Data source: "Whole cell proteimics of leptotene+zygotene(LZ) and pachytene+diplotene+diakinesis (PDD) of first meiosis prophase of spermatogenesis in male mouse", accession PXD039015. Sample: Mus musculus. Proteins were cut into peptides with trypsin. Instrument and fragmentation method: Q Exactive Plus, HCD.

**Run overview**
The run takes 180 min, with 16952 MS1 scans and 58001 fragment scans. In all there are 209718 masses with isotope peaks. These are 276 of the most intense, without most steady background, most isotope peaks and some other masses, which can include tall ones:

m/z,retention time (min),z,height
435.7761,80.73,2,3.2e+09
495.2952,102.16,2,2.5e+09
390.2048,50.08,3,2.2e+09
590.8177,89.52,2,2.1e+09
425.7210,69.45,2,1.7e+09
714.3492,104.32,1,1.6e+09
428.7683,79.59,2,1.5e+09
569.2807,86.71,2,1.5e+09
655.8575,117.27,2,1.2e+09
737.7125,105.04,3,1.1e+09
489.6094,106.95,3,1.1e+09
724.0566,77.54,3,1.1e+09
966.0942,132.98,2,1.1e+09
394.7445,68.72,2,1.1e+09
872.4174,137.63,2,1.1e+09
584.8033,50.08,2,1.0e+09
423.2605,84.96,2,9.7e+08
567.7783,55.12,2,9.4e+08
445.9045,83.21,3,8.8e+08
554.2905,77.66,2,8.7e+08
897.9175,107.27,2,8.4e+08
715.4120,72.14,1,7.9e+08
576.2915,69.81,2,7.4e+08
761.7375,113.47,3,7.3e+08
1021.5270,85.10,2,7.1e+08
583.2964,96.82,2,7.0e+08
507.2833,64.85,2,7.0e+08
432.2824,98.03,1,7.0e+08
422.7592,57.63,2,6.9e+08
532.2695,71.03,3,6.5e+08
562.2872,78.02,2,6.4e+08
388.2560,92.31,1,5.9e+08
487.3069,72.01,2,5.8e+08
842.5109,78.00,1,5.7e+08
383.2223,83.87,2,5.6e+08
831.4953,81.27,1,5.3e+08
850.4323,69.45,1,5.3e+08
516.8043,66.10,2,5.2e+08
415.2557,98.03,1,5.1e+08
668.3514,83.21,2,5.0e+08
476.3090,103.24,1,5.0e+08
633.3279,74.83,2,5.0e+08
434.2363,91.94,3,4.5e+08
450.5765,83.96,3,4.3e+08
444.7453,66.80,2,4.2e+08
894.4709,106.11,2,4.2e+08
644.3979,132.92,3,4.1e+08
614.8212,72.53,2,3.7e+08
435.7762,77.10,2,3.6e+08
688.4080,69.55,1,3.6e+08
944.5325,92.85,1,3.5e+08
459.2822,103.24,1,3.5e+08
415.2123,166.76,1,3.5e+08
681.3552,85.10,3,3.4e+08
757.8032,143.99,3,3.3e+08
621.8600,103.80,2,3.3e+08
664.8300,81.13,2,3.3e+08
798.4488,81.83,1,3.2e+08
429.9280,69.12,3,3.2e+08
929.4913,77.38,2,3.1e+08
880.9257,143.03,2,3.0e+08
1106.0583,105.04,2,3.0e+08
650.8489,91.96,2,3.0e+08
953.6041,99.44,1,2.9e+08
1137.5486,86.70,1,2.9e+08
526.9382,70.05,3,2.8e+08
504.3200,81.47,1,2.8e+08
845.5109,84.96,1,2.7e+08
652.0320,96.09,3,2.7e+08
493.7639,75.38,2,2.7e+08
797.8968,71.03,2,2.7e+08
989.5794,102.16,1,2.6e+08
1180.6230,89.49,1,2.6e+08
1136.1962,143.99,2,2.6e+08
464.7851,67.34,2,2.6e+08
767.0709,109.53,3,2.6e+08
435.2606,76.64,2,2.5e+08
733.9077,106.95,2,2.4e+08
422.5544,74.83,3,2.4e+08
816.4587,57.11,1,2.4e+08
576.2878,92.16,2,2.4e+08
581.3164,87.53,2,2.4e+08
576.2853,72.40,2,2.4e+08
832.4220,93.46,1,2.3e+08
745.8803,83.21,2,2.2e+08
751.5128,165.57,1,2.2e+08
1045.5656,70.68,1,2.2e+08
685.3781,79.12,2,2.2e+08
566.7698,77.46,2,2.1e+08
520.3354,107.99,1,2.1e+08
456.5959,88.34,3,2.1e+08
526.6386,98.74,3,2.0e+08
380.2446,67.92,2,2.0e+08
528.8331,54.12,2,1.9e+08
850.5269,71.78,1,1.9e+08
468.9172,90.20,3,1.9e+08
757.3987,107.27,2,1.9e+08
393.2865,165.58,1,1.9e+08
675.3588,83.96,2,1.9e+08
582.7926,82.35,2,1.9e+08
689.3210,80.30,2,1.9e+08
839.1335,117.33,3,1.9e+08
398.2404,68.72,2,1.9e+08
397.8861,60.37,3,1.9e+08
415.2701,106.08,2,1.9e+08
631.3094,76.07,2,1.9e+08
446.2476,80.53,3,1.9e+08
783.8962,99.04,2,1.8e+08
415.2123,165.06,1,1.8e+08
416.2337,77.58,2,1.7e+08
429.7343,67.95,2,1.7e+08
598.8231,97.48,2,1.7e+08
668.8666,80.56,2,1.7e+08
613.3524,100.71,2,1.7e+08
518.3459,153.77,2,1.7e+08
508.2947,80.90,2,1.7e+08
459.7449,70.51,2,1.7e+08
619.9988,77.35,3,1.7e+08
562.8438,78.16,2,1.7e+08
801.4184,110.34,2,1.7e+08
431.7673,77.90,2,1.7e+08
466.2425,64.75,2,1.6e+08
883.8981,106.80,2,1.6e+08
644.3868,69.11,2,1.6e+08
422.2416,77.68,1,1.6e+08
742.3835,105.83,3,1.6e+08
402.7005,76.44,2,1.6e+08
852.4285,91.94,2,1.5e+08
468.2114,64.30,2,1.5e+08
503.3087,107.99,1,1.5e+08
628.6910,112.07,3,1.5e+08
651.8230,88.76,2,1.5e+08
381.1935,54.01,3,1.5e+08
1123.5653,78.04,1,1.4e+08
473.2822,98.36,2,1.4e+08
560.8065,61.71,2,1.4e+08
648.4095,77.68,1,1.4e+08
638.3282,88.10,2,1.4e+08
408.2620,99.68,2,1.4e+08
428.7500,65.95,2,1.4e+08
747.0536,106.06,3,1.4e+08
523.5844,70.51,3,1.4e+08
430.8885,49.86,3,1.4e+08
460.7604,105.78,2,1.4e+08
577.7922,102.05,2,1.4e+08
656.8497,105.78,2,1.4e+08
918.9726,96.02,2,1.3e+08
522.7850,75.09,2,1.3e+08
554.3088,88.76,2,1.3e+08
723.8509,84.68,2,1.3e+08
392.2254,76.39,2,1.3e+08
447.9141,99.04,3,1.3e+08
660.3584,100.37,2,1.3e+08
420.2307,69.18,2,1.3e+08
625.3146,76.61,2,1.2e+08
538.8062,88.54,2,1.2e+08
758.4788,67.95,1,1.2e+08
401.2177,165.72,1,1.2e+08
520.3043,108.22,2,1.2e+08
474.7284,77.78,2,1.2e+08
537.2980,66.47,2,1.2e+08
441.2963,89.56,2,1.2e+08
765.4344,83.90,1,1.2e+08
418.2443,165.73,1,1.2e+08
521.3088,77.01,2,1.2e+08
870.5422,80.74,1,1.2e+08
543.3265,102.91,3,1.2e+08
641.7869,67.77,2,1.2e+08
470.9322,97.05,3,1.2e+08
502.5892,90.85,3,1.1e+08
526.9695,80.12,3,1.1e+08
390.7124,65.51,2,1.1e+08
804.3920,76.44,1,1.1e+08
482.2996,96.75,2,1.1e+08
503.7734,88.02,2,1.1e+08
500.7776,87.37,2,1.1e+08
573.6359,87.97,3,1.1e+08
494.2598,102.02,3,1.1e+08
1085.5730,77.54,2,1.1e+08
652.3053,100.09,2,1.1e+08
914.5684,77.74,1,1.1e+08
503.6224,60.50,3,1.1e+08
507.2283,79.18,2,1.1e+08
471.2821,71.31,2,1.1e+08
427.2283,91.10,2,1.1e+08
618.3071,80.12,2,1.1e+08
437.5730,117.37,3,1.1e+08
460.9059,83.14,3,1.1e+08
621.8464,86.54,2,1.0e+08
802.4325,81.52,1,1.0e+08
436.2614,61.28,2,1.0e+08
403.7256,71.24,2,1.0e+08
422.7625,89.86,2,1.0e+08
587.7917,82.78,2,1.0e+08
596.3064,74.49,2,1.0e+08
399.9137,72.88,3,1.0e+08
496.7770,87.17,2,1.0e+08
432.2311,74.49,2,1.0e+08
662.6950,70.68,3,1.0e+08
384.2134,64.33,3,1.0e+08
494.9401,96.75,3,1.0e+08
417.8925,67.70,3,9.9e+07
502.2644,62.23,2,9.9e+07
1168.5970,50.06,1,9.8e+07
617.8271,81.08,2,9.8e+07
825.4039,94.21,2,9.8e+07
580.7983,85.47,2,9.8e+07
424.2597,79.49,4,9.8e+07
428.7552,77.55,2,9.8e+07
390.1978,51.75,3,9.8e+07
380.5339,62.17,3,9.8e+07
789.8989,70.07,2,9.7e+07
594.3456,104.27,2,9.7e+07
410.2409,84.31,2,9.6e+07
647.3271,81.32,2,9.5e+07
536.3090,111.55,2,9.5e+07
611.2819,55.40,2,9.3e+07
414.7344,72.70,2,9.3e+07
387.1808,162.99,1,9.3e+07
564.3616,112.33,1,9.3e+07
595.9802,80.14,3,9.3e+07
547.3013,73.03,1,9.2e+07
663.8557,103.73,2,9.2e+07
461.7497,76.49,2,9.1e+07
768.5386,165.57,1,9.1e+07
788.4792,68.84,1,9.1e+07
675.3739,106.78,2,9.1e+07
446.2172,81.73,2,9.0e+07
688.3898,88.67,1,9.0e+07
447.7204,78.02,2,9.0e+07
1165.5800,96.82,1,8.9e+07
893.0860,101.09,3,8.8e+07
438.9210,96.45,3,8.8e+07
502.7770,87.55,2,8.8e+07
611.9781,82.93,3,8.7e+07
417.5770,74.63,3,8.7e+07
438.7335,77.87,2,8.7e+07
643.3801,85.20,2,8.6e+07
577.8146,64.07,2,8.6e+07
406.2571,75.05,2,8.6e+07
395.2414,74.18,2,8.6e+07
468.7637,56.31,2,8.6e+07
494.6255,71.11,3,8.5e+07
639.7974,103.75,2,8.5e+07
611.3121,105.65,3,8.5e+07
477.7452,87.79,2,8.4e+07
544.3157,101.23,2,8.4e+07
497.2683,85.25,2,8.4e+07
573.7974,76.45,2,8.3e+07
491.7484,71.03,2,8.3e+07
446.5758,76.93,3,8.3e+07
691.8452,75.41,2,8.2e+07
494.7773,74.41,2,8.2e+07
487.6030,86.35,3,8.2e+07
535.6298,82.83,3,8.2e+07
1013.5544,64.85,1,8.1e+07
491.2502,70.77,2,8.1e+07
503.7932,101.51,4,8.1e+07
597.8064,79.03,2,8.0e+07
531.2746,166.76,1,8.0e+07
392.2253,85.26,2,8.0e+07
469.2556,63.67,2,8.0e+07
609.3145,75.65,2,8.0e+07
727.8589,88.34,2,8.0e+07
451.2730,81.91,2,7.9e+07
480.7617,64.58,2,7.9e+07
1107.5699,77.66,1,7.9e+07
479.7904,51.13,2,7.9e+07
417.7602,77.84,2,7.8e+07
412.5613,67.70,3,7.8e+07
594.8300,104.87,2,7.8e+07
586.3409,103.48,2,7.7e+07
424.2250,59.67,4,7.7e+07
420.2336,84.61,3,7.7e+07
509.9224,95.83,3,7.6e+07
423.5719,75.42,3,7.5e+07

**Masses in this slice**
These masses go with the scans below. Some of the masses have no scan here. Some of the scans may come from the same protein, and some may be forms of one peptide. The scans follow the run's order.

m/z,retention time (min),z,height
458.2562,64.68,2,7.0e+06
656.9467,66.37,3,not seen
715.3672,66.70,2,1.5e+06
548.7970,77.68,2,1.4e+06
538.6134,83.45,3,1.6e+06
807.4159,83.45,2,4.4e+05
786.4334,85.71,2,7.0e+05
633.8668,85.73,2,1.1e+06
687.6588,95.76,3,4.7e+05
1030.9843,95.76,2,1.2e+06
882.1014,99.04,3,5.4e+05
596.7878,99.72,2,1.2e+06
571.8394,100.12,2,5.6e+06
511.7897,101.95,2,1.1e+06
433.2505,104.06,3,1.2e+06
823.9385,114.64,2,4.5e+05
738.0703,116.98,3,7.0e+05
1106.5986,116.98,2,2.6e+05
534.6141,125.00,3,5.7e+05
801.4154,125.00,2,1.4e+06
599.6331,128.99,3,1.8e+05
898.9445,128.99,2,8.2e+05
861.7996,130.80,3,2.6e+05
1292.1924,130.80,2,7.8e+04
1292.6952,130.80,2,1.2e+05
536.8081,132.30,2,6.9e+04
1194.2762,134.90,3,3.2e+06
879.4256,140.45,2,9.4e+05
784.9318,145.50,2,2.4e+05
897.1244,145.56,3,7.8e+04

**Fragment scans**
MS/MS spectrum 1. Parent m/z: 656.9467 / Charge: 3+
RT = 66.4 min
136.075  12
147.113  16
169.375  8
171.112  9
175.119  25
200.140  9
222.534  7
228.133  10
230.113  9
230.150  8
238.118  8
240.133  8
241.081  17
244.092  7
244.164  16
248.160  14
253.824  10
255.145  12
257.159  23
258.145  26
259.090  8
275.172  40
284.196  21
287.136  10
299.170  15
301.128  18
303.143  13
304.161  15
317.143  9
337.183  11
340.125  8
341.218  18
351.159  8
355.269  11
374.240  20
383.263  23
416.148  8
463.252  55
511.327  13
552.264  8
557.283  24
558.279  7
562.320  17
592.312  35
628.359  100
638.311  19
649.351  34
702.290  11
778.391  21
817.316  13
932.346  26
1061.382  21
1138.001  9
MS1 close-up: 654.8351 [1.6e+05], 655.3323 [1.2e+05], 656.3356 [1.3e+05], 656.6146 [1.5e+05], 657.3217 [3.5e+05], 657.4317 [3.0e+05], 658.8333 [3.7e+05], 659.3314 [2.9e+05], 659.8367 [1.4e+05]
Top candidate: KLDDDDDDEEESVSQTK isolated at M+1 (0.99)
From: RNA-binding protein 34 (Rbm34, Q8C5L7)
Fragment assignments: y4 = 463.252; y6 = 649.351; b8 = 932.346; b9 = 1061.382; y7 = 778.391; y5 = 562.320; y1 = 147.113; y2 = 248.160; b7 = 817.316; b6 = 702.290; internal-SQT = 317.143; y2-H2O = 230.150

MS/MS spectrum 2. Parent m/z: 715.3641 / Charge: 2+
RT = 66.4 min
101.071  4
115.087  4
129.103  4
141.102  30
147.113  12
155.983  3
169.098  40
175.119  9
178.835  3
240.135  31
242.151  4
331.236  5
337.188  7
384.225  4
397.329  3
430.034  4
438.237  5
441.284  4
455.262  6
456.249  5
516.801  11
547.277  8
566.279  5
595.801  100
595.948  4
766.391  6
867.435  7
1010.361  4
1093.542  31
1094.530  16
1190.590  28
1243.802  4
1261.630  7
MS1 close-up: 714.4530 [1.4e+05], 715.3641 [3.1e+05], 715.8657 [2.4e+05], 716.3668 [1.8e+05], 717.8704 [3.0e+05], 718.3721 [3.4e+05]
Top candidate: unassigned

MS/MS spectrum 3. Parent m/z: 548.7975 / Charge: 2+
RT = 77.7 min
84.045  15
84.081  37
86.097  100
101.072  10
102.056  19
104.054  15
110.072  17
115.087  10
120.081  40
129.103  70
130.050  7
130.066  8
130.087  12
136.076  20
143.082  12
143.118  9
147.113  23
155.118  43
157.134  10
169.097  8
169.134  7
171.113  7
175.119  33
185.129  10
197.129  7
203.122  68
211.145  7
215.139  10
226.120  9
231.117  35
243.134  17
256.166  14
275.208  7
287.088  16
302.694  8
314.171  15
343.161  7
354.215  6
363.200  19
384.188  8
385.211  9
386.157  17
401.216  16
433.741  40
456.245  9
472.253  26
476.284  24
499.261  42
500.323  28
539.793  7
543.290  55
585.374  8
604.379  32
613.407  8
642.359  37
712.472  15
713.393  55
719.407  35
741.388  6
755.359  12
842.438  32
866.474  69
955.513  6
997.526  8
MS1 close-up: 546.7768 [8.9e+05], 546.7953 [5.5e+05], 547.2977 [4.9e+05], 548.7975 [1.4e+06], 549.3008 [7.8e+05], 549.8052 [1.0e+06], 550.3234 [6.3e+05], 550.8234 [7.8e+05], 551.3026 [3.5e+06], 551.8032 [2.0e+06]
Top candidate: VMFDKITSR (0.99)
From: Ribonucleoside-diphosphate reductase large subunit (Rrm1, P07742)
Fragment assignments: Imm-L/I = 86.097; y7 = 866.474; a2 = 203.122; y8 2+ = 499.261; y7 2+ = 433.741; Imm-F = 120.081; Imm-K-NH3 = 84.081; b2 = 231.117; y6 = 719.407; y1 = 175.119; y5 = 604.379; y4 = 476.284; y3 = 363.200; Imm-M = 104.054; internal-IT = 215.139; y5 2+ = 302.694; internal-IT-H2O = 197.129; parent-H2O 2+ = 539.793

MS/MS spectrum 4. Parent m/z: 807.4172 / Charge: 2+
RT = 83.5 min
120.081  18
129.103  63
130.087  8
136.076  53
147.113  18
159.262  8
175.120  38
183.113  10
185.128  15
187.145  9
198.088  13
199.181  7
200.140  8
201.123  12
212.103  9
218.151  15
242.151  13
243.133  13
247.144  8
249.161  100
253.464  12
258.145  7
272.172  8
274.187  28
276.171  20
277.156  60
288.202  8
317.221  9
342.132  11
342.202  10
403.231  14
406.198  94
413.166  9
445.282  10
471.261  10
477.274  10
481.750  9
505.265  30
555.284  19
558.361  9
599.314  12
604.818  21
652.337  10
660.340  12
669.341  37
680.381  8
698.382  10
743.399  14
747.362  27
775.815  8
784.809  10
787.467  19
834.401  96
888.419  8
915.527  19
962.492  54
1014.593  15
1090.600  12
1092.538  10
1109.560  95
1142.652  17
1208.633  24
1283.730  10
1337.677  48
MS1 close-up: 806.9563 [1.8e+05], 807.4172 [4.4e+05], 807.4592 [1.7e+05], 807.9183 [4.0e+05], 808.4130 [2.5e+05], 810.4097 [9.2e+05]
Top candidate: YIEVFKSSQEEVR (0.99)
From: Heterogeneous nuclear ribonucleoprotein F (Hnrnpf, Q9Z2X1)
Fragment assignments: a2 = 249.161; y7 = 834.401; y9 = 1109.560; b3 = 406.198; b2 = 277.156; y8 = 962.492; Imm-Y = 136.076; y11 = 1337.677; y1 = 175.120; y11 2+ = 669.341; b4 = 505.265; y2 = 274.187; y6 = 747.362; y10 = 1208.633; y10 2+ = 604.818; internal-FK = 276.171; y9 2+ = 555.284; Imm-F = 120.081; y3 = 403.231; internal-IE = 243.133; y5 = 660.340; a4 = 477.274; b5 = 652.337; internal-IEV = 342.202; y9-NH3 = 1092.538; y8 2+ = 481.750; internal-VF = 247.144

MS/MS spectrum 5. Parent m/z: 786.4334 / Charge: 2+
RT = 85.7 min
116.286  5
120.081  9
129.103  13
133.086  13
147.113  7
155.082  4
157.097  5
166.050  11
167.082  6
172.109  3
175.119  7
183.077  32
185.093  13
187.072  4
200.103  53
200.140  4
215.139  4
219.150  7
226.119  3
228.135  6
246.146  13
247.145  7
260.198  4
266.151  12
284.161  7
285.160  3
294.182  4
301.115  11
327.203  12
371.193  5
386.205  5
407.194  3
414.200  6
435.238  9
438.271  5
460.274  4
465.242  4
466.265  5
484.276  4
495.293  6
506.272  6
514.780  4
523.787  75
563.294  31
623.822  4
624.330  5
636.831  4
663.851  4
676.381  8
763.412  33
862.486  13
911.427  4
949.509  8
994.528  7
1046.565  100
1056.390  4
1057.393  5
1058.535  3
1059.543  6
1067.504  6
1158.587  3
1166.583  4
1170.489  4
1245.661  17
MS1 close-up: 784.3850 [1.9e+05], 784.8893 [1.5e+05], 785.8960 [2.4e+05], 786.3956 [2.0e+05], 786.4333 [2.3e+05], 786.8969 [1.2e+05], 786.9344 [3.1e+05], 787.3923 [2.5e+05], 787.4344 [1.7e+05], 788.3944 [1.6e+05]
Top candidate: not identified

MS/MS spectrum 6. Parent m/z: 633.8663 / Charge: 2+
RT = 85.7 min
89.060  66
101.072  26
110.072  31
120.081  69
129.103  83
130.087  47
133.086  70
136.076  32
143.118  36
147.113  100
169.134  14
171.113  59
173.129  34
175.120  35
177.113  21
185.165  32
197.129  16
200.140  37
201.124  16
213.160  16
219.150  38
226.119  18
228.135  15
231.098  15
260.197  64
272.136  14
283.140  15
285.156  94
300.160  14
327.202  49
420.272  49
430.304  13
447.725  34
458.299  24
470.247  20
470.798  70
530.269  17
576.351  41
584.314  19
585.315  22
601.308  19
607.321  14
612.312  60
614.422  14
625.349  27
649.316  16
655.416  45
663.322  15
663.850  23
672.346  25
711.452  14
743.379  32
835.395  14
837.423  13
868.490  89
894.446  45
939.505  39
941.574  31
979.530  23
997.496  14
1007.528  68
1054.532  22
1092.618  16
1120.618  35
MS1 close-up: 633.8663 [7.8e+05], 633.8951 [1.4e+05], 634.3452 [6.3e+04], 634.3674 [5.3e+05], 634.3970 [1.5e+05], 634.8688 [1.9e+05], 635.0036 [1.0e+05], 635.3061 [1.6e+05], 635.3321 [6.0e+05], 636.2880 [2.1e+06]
Top candidate: DRGPSVPQGLLK (0.99)
From: Leucine-rich repeat-containing protein 40 (Lrrc40, Q9CRC8)
Fragment assignments: y1 = 147.113; y1-H2O = 129.103; b10 = 1007.528; y2 = 260.197; b6 = 612.312; y1-NH3 = 130.087; b9 = 894.446; y6 = 655.416; y11 2+ = 576.351; b11 = 1120.618; b9 2+ = 447.725; parent-NH3 2+ = 625.349; Imm-Q = 101.072; a10 = 979.530; a6 = 584.314; a11 = 1092.618; internal-PQG = 283.140; b2 = 272.136; y4 = 430.304; b8 = 837.423
Likely interfering peptide: LVDPVAAAGGPGSR [z=2] - y1 = 175.120; b2 = 213.160; y6 = 530.269; y7 = 601.308; y8 = 672.346; y9 = 743.379; y11 = 939.505; y12 = 1054.532

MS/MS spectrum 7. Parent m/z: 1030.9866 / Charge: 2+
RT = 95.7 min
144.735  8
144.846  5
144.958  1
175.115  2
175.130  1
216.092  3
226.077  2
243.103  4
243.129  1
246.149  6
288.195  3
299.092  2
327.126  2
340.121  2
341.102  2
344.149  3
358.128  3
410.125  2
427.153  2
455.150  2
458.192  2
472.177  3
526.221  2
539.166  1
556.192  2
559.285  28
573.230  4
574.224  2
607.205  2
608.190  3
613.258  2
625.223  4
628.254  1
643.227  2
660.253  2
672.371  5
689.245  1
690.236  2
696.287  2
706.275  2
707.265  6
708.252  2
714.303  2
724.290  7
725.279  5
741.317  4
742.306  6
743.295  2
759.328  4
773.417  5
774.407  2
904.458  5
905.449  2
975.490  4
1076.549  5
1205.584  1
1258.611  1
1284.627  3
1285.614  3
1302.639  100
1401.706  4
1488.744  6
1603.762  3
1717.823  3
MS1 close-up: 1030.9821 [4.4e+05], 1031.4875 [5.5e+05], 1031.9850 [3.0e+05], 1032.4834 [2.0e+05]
Top candidate: TNQNDSVPETAMTLPSEAR (0.99)
From: Leucine-rich repeat-containing protein 40 (Lrrc40, Q9CRC8)
Fragment assignments: y12 = 1302.639; y5 = 559.285; y14 = 1488.744; b7-NH3 = 742.306; y7 = 773.417; y6 = 672.371; y10 = 1076.549; y8 = 904.458; y13 = 1401.706; b5 = 573.230; b7-H2O = 741.317; b7 = 759.328; y9 = 975.490; internal-NQND = 472.177; y16 = 1717.823; y12-H2O = 1284.627; y12-NH3 = 1285.614; y15 = 1603.762; b6-NH3 = 643.227; b5-NH3 = 556.192; b6 = 660.253; b4 = 458.192; b3-NH3 = 327.126; y11 = 1205.584

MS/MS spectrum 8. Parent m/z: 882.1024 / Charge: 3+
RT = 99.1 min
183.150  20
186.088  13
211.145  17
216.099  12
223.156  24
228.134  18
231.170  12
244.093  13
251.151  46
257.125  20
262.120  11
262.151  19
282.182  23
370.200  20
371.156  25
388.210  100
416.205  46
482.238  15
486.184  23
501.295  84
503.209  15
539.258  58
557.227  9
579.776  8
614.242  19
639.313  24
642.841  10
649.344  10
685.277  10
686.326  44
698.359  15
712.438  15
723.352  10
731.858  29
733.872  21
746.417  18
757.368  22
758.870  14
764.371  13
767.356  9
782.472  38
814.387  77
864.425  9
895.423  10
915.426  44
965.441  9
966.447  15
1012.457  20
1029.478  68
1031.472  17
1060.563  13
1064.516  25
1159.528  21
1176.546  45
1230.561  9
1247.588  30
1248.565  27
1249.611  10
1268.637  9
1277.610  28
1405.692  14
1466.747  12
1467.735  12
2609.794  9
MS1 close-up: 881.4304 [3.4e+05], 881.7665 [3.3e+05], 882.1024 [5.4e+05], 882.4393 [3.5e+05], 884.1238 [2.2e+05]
Top candidate: LHHIPIAPSADDQAFNTGAFGGYSR isolated at M+2 (0.99)
From: Activating transcription factor 7 interacting protein 2 (Atf7ip2, A0A2R8W6K8)
Fragment assignments: b3 = 388.210; b4 = 501.295; y8 = 814.387; y10 = 1029.478; y5 = 539.258; b2 = 251.151; y11 = 1176.546; y9 = 915.426; y6 = 686.326; b7 = 782.472; y12 = 1247.588; internal-PSAD = 371.156; a2 = 223.156; internal-PIA = 282.182; internal-PSADD = 486.184; y7 = 757.368; y11-NH3 = 1159.528; b14 2+ = 733.872; internal-IP-CO = 183.150; b3-H2O = 370.200; y10-NH3 = 1012.457; y2 = 262.151; internal-PSADDQ = 614.242; internal-IP = 211.145; y19 2+ = 966.447; y4 = 482.238; b13 2+ = 698.359; internal-DQ = 244.093; internal-NT = 216.099; b14 = 1466.747; internal-FN = 262.120; b16 2+ = 864.425; y12-NH3 = 1230.561; y11-H2O 2+ = 579.776

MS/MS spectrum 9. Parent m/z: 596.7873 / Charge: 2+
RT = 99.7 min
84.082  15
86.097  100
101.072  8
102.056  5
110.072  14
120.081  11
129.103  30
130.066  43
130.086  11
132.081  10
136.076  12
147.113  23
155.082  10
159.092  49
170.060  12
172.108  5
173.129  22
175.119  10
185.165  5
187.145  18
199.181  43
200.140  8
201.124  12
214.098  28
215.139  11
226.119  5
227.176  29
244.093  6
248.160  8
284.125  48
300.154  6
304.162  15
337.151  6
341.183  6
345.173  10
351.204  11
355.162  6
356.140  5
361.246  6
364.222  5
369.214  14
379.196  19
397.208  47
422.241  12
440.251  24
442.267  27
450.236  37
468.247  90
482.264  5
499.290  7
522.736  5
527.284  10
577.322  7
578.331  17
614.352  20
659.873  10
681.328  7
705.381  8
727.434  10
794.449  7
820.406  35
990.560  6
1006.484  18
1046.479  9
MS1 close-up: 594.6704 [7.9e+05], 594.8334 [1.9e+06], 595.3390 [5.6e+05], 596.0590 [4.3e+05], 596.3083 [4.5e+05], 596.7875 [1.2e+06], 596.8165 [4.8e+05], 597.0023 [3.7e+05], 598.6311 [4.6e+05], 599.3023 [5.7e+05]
Top candidate: WWDQTDLTK (0.99)
From: Leucine-rich repeat-containing protein 40 (Lrrc40, Q9CRC8)
Fragment assignments: Imm-L/I = 86.097; Imm-W = 159.092; y7 = 820.406; y1-H2O = 129.103; y1 = 147.113; y8 = 1006.484; Imm-K-NH3 = 84.082; y1-NH3 = 130.086; a2 = 345.173; y6 = 705.381; y2 = 248.160; Imm-Q = 101.072; y5 = 577.322; y3 = 361.246

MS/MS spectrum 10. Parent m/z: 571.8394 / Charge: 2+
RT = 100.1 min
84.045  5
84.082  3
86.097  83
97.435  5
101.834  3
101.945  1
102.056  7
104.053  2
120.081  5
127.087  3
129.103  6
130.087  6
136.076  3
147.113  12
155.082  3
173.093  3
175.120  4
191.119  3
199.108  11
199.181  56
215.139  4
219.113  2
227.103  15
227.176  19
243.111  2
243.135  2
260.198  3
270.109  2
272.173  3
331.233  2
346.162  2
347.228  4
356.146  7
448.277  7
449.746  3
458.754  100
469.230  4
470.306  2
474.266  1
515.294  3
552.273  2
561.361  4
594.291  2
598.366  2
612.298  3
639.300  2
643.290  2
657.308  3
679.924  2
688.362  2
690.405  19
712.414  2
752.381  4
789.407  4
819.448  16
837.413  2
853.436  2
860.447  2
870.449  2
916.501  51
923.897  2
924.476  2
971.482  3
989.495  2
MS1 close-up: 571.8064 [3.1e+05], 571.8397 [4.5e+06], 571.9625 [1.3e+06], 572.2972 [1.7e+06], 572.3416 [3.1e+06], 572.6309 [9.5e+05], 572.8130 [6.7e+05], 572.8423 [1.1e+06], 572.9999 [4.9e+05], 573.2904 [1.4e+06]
Top candidate: ILPEEITSLK (0.99)
From: Leucine-rich repeat-containing protein 40 (Lrrc40, Q9CRC8)
Fragment assignments: y8 2+ = 458.754; Imm-L/I = 86.097; a2 = 199.181; y8 = 916.501; b2 = 227.176; y6 = 690.405; y7 = 819.448; internal-PE = 227.103; y1 = 147.113; internal-PE-CO = 199.108; Imm-E = 102.056; internal-PEE = 356.146; y4 = 448.277; y1-H2O = 129.103; y1-NH3 = 130.087; Imm-E-H2O = 84.045; y3 = 347.228; internal-IT = 215.139; internal-LPEE = 469.230; y5 = 561.361; y2 = 260.198; Imm-K-NH3 = 84.082; y8-H2O 2+ = 449.746; y9 2+ = 515.294; internal-PEEITS = 657.308; internal-EI = 243.135
Likely interfering peptide: GPDGLTALEATDNQAIK [z=3] - b2 = 155.082; b3 = 270.109; y3 = 331.233; b7 = 612.298; y6 = 688.362; y7 = 789.407; y8 = 860.447; y9 = 989.495

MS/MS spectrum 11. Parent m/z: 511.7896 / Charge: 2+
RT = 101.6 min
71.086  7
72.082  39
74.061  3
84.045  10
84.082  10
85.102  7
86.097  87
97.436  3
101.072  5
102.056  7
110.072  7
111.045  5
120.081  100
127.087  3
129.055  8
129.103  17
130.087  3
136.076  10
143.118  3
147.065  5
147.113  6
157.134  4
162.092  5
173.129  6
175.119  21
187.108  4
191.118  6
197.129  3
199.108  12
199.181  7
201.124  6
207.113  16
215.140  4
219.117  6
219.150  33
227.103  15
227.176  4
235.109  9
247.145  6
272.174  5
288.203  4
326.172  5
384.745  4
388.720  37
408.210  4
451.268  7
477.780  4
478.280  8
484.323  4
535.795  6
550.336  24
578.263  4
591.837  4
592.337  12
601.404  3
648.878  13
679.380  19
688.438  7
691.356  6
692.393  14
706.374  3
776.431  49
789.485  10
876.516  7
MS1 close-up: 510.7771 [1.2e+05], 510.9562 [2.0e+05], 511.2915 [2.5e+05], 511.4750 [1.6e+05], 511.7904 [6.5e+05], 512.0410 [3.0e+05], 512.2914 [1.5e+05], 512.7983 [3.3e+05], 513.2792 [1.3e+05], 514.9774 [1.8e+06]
Top candidate: VFPEVLYR (0.99)
From: Leucine-rich repeat-containing protein 40 (Lrrc40, Q9CRC8)
Fragment assignments: Imm-F = 120.081; Imm-L/I = 86.097; y6 = 776.431; Imm-V = 72.082; y6 2+ = 388.720; a2 = 219.150; y4 = 550.336; y1 = 175.119; y5 = 679.380; internal-PE = 227.103; internal-PE-CO = 199.108; Imm-E-H2O = 84.045; Imm-Y = 136.076; Imm-E = 102.056; y3 = 451.268; b2 = 247.145; internal-PEV = 326.172

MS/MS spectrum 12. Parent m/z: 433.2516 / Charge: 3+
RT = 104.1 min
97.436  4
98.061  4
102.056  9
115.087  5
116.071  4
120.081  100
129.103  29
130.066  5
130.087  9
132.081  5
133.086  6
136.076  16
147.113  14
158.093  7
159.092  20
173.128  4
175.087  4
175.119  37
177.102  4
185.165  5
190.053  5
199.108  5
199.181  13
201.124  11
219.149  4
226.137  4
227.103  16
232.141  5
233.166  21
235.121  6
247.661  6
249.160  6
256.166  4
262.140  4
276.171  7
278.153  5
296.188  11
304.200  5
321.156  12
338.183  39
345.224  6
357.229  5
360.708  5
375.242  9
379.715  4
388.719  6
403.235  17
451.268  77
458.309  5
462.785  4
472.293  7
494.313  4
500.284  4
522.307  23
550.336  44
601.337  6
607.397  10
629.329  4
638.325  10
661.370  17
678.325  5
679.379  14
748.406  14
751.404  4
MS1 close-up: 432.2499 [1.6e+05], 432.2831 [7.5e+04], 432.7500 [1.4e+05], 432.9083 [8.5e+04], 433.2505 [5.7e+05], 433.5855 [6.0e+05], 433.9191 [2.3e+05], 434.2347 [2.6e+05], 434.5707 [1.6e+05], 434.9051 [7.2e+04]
Against scan 11, the neutral mass is about 275.17 Da heavier. The peaks in common include that scan's y1, y3, y4, y5 and y6 2+. Moved by the same mass: scan 11's b2 to 522.307 (b4 here).
Top candidate: FKVFPEVLYR (0.99)
From: Leucine-rich repeat-containing protein 40 (Lrrc40, Q9CRC8)
Fragment assignments: Imm-F = 120.081; y3 = 451.268; y4 = 550.336; y2 = 338.183; y1 = 175.119; b4 = 522.307; y5-H2O = 661.370; internal-PE = 227.103; Imm-Y = 136.076; b6 = 748.406; y5 = 679.379; y2-NH3 = 321.156; Imm-E = 102.056; b3 = 375.242; b2 = 276.171; internal-KVFP = 472.293; y1-NH3 = 158.093; y6 2+ = 388.719; internal-PE-CO = 199.108; b3-H2O = 357.229; y3 2+ = 226.137; y6-H2O 2+ = 379.715; a4 = 494.313

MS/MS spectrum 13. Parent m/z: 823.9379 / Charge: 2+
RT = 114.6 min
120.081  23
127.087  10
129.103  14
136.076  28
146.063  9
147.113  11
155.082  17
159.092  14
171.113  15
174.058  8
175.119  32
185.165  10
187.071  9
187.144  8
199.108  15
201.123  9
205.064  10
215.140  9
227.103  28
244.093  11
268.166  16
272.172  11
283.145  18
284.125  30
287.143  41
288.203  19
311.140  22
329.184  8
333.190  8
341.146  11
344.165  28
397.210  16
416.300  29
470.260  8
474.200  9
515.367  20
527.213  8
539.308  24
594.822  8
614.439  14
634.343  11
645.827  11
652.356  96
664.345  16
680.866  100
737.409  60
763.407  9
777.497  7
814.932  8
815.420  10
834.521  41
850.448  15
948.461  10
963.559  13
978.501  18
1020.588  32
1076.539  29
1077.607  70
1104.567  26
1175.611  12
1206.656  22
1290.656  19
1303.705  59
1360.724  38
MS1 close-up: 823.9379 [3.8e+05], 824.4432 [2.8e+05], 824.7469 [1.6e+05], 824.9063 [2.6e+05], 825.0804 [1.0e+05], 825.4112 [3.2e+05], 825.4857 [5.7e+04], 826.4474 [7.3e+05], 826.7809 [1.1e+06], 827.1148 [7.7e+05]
Top candidate: [Acetyl]-MLGPEGGEGYVVKLR (0.99)
From: Heterogeneous nuclear ribonucleoprotein F (Hnrnpf, Q9Z2X1)
Fragment assignments: y13 2+ = 680.866; y12 2+ = 652.356; y10 = 1077.607; y14 2+ = 737.409; y12 = 1303.705; y7 = 834.521; b2 = 287.143; y13 = 1360.724; y9 = 1020.588; y1 = 175.119; internal-GPE = 284.125; y3 = 416.300; internal-PE = 227.103; b3 = 344.165; Imm-Y = 136.076; y10 2+ = 539.308; y11 = 1206.656; y4 = 515.367; y2 = 288.203; internal-GP = 155.082; internal-LGP = 268.166; internal-LGPE = 397.210; internal-PE-CO = 199.108; internal-LG = 171.113; y5 = 614.439; y8 = 963.559; internal-EGG = 244.093; internal-GPEG = 341.146; parent-NH3 2+ = 815.420; internal-GP-CO = 127.087; internal-EG = 187.071; a1 = 146.063; internal-PEGGEG = 527.213; parent-H2O 2+ = 814.932; y11-H2O 2+ = 594.822; b1 = 174.058; y6 = 777.497

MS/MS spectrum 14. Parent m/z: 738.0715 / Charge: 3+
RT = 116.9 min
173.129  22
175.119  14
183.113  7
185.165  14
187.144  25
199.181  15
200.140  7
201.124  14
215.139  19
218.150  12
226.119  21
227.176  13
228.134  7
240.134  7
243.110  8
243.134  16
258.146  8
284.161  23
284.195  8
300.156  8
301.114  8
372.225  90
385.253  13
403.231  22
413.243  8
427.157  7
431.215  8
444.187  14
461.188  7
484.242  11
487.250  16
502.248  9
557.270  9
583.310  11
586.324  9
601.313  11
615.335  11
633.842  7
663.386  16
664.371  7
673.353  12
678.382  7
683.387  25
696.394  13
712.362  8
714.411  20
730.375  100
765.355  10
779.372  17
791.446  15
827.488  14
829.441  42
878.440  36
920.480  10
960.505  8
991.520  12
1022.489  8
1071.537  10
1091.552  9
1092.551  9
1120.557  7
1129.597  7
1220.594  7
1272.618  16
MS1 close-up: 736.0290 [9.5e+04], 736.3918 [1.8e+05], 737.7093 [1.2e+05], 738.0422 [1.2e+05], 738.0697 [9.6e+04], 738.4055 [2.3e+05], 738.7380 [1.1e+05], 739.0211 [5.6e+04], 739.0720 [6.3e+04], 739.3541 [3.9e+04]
Top candidate: ISTLEAVLISNNQVGSVDPQK (0.99)
From: Leucine-rich repeat-containing protein 40 (Lrrc40, Q9CRC8)
Fragment assignments: y7 = 730.375; y3 = 372.225; y8 = 829.441; internal-TL-CO = 187.144; b3-H2O = 284.161; a2 = 173.129; internal-PQ = 226.119; b7 = 714.411; internal-TL = 215.139; y12 = 1272.618; y4 = 487.250; internal-LE = 243.134; internal-LI-CO = 199.181; b8 = 827.488; b2 = 201.124; internal-SNNQ = 444.187; internal-LI = 227.176; b7-H2O = 696.394; y6 = 673.353; b6 = 615.335; y10 = 1071.537; y5 = 586.324; internal-LEAV = 413.243; y2-NH3 = 258.146; internal-STLE = 431.215; y7-H2O = 712.362; internal-EAV = 300.156; internal-NQ = 243.110; internal-AVL = 284.195; b2-H2O = 183.113; internal-QV-CO = 200.140; internal-QV = 228.134

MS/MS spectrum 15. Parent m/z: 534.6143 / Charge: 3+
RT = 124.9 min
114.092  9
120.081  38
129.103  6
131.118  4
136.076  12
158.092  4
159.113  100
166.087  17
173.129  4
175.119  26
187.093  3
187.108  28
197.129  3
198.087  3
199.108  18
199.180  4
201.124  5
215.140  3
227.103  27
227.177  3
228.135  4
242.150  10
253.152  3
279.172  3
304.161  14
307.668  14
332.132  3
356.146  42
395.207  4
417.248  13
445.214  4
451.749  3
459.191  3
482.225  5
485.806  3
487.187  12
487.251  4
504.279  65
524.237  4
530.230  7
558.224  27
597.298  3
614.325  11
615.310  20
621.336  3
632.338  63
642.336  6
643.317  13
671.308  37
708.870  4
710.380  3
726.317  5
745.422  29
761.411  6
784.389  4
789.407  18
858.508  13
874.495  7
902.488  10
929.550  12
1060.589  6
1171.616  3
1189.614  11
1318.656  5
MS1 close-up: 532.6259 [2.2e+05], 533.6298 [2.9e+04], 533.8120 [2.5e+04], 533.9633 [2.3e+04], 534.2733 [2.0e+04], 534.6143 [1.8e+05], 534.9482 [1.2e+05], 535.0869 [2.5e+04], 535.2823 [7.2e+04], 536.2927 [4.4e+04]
Top candidate: SVPEEMALLQSLER (0.99)
From: Leucine-rich repeat-containing protein 40 (Lrrc40, Q9CRC8)
Fragment assignments: a2 = 159.113; y4 = 504.279; y5 = 632.338; internal-PEE = 356.146; internal-PEEMAL = 671.308; y6 = 745.422; b2 = 187.108; internal-PEEMA = 558.224; internal-PE = 227.103; y1 = 175.119; y5-NH3 = 615.310; internal-PE-CO = 199.108; y2 = 304.161; y5-H2O 2+ = 307.668; y3 = 417.248; y7 = 858.508; internal-PEEM = 487.187; y8 = 929.550; y5-H2O = 614.325; y10 = 1189.614; internal-LQ = 242.150; y9 = 1060.589; y11 = 1318.656; internal-SL = 201.124; b7-H2O = 726.317; internal-SL-CO = 173.129; internal-LL-CO = 199.180; y4-NH3 = 487.251; internal-EMAL = 445.214; y1-NH3 = 158.092; b5-H2O = 524.237; y10-H2O = 1171.616; internal-LL = 227.177; internal-VP = 197.129

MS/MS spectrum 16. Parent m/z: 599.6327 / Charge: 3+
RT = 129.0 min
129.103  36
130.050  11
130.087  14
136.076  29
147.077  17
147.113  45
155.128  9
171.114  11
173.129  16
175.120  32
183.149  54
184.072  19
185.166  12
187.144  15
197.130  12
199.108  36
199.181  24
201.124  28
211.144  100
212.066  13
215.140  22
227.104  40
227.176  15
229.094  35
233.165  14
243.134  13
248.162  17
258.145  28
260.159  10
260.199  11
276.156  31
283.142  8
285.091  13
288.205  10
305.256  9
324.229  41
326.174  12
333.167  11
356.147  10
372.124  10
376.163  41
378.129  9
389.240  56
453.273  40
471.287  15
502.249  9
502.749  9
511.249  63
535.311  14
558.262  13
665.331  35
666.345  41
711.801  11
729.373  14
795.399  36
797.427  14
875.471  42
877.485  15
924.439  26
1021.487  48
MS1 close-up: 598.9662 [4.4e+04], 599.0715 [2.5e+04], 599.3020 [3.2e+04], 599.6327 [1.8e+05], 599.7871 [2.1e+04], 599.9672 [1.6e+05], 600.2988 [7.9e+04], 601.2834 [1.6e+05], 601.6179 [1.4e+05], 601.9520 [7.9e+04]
Top candidate: NNFLSSLPEEMSSLTK (0.99)
From: Leucine-rich repeat-containing protein 40 (Lrrc40, Q9CRC8)
Fragment assignments: y9 2+ = 511.249; y9 = 1021.487; y1 = 147.113; b3 = 376.163; y6 = 666.345; y1-H2O = 129.103; y7 = 795.399; b2 = 229.094; y8 = 924.439; y2 = 248.162; y1-NH3 = 130.087; y5 = 535.311; b5-H2O = 558.262; b2-NH3 = 212.066; internal-PEE = 356.147; y9-H2O 2+ M+1 = 502.749; y9-H2O 2+ = 502.249

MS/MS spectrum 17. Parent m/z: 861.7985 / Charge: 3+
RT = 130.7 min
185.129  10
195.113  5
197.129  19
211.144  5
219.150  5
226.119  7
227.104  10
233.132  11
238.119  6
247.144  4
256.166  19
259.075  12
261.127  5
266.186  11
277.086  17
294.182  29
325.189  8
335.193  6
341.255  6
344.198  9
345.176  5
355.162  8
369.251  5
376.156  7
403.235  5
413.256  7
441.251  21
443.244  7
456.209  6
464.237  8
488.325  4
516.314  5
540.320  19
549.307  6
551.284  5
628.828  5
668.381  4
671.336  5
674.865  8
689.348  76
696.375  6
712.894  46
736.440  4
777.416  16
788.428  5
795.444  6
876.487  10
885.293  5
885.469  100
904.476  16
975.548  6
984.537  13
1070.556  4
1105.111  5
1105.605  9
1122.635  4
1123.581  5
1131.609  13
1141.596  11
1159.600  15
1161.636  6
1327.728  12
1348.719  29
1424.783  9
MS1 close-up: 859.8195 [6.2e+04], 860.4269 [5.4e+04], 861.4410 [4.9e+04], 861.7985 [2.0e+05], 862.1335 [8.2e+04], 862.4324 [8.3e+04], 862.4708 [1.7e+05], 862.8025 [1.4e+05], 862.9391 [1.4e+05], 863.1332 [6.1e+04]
Top candidate: LAALFSTAEPSAPPVFVPVPQETSK (0.99)
From: RNA-binding protein 34 (Rbm34, Q8C5L7)
Fragment assignments: y8 = 885.469; y6 = 689.348; y13 2+ = 712.894; internal-PPV = 294.182; internal-PPVF = 441.251; internal-PPVFV = 540.320; b3 = 256.166; internal-PV = 197.129; b9 = 904.476; b12 = 1159.600; y9 = 984.537; y10 = 1131.609; y12 = 1327.728; b12-H2O = 1141.596; b2 = 185.129; internal-EP = 227.104; a9 = 876.487; y13 = 1424.783; internal-PVF = 344.198; internal-PQE = 355.162; internal-VPQ = 325.189; y4 = 464.237; internal-PQ = 226.119; a4 = 341.255; y3 = 335.193; internal-PSAPPV = 549.307; internal-PQET = 456.209; b4 = 369.251; y6 2+ = 345.176; internal-VF-CO = 219.150; internal-PVPQE = 551.284; internal-PP = 195.113; b5 = 516.314; y6-H2O = 671.336; internal-AALF = 403.235; internal-VF = 247.144; b11-H2O = 1070.556; a5 = 488.325

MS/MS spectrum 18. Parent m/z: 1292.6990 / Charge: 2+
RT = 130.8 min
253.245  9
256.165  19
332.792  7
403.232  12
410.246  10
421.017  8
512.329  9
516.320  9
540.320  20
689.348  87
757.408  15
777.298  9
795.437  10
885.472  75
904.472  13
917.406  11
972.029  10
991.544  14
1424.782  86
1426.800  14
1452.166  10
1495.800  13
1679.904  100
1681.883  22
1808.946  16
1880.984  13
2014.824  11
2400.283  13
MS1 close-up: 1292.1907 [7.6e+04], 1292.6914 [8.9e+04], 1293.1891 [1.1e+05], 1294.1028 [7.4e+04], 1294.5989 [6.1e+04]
Top candidate: LAALFSTAEPSAPPVFVPVPQETSK isolated at M+1 (0.90)
From: RNA-binding protein 34 (Rbm34, Q8C5L7)
Fragment assignments: y16 = 1679.904; y6 = 689.348; y13 = 1424.782; y8 = 885.472; internal-PPVFV = 540.320; b3 = 256.165; y17 = 1808.946; b9 = 904.472; internal-AALF = 403.232; b5 = 516.320

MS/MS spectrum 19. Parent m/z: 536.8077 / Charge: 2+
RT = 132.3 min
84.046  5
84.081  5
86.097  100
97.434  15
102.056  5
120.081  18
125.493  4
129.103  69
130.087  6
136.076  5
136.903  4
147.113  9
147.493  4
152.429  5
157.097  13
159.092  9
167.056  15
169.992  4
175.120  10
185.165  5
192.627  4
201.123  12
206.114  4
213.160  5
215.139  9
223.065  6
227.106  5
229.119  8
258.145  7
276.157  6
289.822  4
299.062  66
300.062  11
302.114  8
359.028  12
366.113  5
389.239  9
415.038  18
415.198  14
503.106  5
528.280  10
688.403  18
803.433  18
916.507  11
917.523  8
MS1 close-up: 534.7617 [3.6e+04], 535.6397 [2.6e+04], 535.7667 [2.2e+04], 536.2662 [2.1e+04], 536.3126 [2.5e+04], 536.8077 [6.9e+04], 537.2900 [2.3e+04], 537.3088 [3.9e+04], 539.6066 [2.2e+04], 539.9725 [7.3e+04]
Top candidate: GVLDWLIEK (0.99)
From: Inhibitor of Bruton tyrosine kinase (Ibtk, Q6ZPR6)
Fragment assignments: Imm-L/I = 86.097; a2 = 129.103; y5 = 688.403; y6 = 803.433; internal-LDW = 415.198; b2 = 157.097; internal-LD-CO = 201.123; y7 = 916.507; internal-LDWL = 528.280; Imm-W = 159.092; y3 = 389.239; y1 = 147.113; internal-LD = 229.119; internal-DW = 302.114; y2-H2O = 258.145; y2 = 276.157; y1-NH3 = 130.087; Imm-E = 102.056; Imm-K-NH3 = 84.081; internal-VL = 213.160; internal-VL-CO = 185.165; Imm-E-H2O = 84.046

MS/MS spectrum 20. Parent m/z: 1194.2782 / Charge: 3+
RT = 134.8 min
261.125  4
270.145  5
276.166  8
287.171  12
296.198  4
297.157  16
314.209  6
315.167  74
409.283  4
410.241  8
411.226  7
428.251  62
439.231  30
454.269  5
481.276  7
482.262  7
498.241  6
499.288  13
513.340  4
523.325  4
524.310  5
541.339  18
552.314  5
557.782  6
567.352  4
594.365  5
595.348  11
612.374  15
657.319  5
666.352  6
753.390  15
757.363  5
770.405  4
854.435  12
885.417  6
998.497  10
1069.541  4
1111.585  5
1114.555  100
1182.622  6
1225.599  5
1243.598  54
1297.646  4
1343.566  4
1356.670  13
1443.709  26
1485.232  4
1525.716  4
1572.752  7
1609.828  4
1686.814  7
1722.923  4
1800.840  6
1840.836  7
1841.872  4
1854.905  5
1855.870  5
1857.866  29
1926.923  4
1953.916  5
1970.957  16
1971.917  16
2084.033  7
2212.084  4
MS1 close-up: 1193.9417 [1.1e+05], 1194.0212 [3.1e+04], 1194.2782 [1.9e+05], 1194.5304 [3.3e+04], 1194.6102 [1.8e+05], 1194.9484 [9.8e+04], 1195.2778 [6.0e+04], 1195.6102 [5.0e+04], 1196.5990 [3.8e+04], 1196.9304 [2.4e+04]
Top candidate: NSLLIAPMPTASTAQILGNNESIEPYTSNIYTR isolated at M+1 (0.90)
From: Ribonucleoside-diphosphate reductase large subunit (Rrm1, P07742)
Fragment assignments: y9 = 1114.555; b3 = 315.167; b4 = 428.251; y10 = 1243.598; y3 = 439.231; y16 = 1857.866; y12 = 1443.709; b5 = 541.339; y17 = 1970.957; b3-H2O = 297.157; b6 = 612.374; y6 = 753.390; y11 = 1356.670; y7 = 854.435; a3 = 287.171; b6-NH3 = 595.348; b4-H2O = 410.241; y2 = 276.166; y13 = 1572.752; b4-NH3 = 411.226; y16-NH3 = 1840.836; y14 = 1686.814; y18 = 2084.033; y5 = 666.352; y9 2+ = 557.782; y15 = 1800.840; internal-PMPTA = 498.241; internal-SLL = 314.209; y10-H2O = 1225.599; internal-PTA = 270.145; y17-NH3 = 1953.916; b6-H2O = 594.365; y4 = 552.314; b5-NH3 = 524.310; y19 = 2212.084; internal-SLL-H2O = 296.198; a5 = 513.340; b5-H2O = 523.325; internal-PY = 261.125

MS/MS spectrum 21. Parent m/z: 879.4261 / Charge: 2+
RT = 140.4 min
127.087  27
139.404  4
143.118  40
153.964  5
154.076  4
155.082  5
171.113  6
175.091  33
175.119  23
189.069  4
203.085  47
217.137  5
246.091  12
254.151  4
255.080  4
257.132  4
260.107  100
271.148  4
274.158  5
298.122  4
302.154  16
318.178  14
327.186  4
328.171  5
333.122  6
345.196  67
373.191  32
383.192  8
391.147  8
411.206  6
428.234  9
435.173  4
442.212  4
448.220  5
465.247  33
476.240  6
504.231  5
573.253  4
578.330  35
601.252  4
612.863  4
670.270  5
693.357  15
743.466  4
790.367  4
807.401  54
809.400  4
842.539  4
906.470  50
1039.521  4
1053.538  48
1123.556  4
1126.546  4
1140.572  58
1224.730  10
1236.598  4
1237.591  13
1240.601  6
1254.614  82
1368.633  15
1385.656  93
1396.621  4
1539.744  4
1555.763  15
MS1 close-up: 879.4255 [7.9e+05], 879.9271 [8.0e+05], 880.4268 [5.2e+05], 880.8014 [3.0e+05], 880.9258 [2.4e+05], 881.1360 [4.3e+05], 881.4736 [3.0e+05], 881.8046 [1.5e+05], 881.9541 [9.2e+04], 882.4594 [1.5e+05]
Top candidate: none found

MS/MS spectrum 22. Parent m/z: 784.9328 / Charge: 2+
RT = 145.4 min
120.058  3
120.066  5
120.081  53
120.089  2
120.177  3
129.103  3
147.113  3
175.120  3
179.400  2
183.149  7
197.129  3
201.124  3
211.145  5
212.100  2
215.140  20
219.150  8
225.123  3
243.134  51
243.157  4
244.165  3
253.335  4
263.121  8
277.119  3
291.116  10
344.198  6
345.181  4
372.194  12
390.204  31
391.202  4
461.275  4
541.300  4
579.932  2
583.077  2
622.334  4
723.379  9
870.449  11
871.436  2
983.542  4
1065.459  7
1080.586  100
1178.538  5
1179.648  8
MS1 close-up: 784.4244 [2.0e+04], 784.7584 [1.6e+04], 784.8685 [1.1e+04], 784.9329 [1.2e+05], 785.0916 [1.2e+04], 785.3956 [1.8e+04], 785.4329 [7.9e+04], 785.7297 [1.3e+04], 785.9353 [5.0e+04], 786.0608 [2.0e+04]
Top candidate: ELFVPLFTAAFTGR (0.99)
From: PRAME like 3B (Pramel3b, J3QP96)
Fragment assignments: y10 = 1080.586; Imm-F = 120.081; b2 = 243.134; b3 = 390.204; a2 = 215.140; b3-H2O = 372.194; y8 = 870.449; y7 = 723.379; y11 = 1179.648; internal-PL-CO = 183.149; internal-FVP = 344.198; internal-PL = 211.145; y9 = 983.542; y6 = 622.334; internal-FTAA = 391.202; b2-H2O = 225.123; internal-VP = 197.129; y1 = 175.120

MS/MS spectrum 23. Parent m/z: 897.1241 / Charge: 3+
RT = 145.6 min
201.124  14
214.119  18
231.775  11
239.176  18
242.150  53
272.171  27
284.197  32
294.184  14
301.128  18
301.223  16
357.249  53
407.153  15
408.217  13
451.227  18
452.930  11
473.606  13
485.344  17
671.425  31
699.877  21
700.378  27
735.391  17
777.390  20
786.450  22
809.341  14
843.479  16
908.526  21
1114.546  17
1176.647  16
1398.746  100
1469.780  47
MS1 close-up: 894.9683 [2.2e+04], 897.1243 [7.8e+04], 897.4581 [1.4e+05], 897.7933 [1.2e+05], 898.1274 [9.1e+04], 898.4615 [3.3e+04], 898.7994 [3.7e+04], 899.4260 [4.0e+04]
Top candidate: GILQYDMWNVAPTDLWDWKPLK (0.90)
From: Ribonucleoside-diphosphate reductase large subunit (Rrm1, P07742)
Fragment assignments: y11 = 1398.746; internal-LQ = 242.150; y3 = 357.249; y12 = 1469.780; b3 = 284.197; y5 = 671.425; y11 2+ M+1 = 700.378; y6 = 786.450; y11 2+ = 699.877; internal-WN = 301.128; internal-NV = 214.119; y12 2+ = 735.391; y4 = 485.344; internal-QYD = 407.153

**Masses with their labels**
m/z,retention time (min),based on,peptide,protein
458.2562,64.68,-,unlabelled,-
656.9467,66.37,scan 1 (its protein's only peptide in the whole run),KLDDDDDDEEESVSQTK isolated at M+1,Rbm34 (rests on one peptide)
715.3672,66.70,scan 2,unlabelled,-
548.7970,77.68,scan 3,VMFDKITSR,Rrm1
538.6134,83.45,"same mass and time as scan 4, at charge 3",YIEVFKSSQEEVR,Hnrnpf
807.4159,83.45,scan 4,YIEVFKSSQEEVR,Hnrnpf
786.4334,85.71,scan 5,unlabelled,-
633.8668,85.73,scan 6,DRGPSVPQGLLK,Lrrc40
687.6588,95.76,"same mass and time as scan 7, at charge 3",TNQNDSVPETAMTLPSEAR,Lrrc40
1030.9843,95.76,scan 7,TNQNDSVPETAMTLPSEAR,Lrrc40
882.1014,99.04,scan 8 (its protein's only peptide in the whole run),LHHIPIAPSADDQAFNTGAFGGYSR isolated at M+2,Atf7ip2 (rests on one peptide)
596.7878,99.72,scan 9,WWDQTDLTK,Lrrc40
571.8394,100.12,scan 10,ILPEEITSLK,Lrrc40
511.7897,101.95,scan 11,VFPEVLYR,Lrrc40
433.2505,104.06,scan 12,FKVFPEVLYR,Lrrc40
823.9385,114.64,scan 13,[Acetyl]-MLGPEGGEGYVVKLR,Hnrnpf
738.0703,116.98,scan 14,ISTLEAVLISNNQVGSVDPQK,Lrrc40
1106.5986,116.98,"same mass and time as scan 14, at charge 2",ISTLEAVLISNNQVGSVDPQK,Lrrc40
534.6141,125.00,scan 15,SVPEEMALLQSLER,Lrrc40
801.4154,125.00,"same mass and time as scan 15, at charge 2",SVPEEMALLQSLER,Lrrc40
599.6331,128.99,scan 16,NNFLSSLPEEMSSLTK,Lrrc40
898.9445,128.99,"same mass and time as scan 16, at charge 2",NNFLSSLPEEMSSLTK,Lrrc40
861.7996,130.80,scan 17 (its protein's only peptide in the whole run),LAALFSTAEPSAPPVFVPVPQETSK,Rbm34 (rests on one peptide)
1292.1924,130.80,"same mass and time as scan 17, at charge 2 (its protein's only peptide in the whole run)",LAALFSTAEPSAPPVFVPVPQETSK,Rbm34 (rests on one peptide)
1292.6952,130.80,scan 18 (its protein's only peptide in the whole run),LAALFSTAEPSAPPVFVPVPQETSK isolated at M+1,Rbm34 (rests on one peptide)
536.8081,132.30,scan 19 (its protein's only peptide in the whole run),GVLDWLIEK,Ibtk (rests on one peptide)
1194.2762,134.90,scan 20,NSLLIAPMPTASTAQILGNNESIEPYTSNIYTR isolated at M+1,Rrm1
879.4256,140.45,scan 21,unlabelled,-
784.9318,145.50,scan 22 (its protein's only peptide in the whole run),ELFVPLFTAAFTGR,Pramel3b (rests on one peptide)
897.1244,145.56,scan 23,GILQYDMWNVAPTDLWDWKPLK,Rrm1

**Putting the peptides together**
- Scans 1, 17 and 18: 2 peptides of RNA-binding protein 34 (Rbm34, Q8C5L7). These scans cover residues 54-78 and 81-97 of its 442 residues.
- Scans 3, 20 and 23: 3 peptides of Ribonucleoside-diphosphate reductase large subunit (Rrm1, P07742). These scans cover residues 13-21, 564-585 and 595-627 of its 792 residues.
- Scans 4 and 13: 2 peptides of Heterogeneous nuclear ribonucleoprotein F (Hnrnpf, Q9Z2X1). These scans cover residues 2-16 and 180-192 of its 415 residues.
- Scans 6, 7, 9, 10, 11, 12, 14, 15 and 16: 9 peptides of Leucine-rich repeat-containing protein 40 (Lrrc40, Q9CRC8). These scans cover residues 22-33, 78-86, 142-151, 303-316, 374-392, 481-496 and 507-537 of its 602 residues.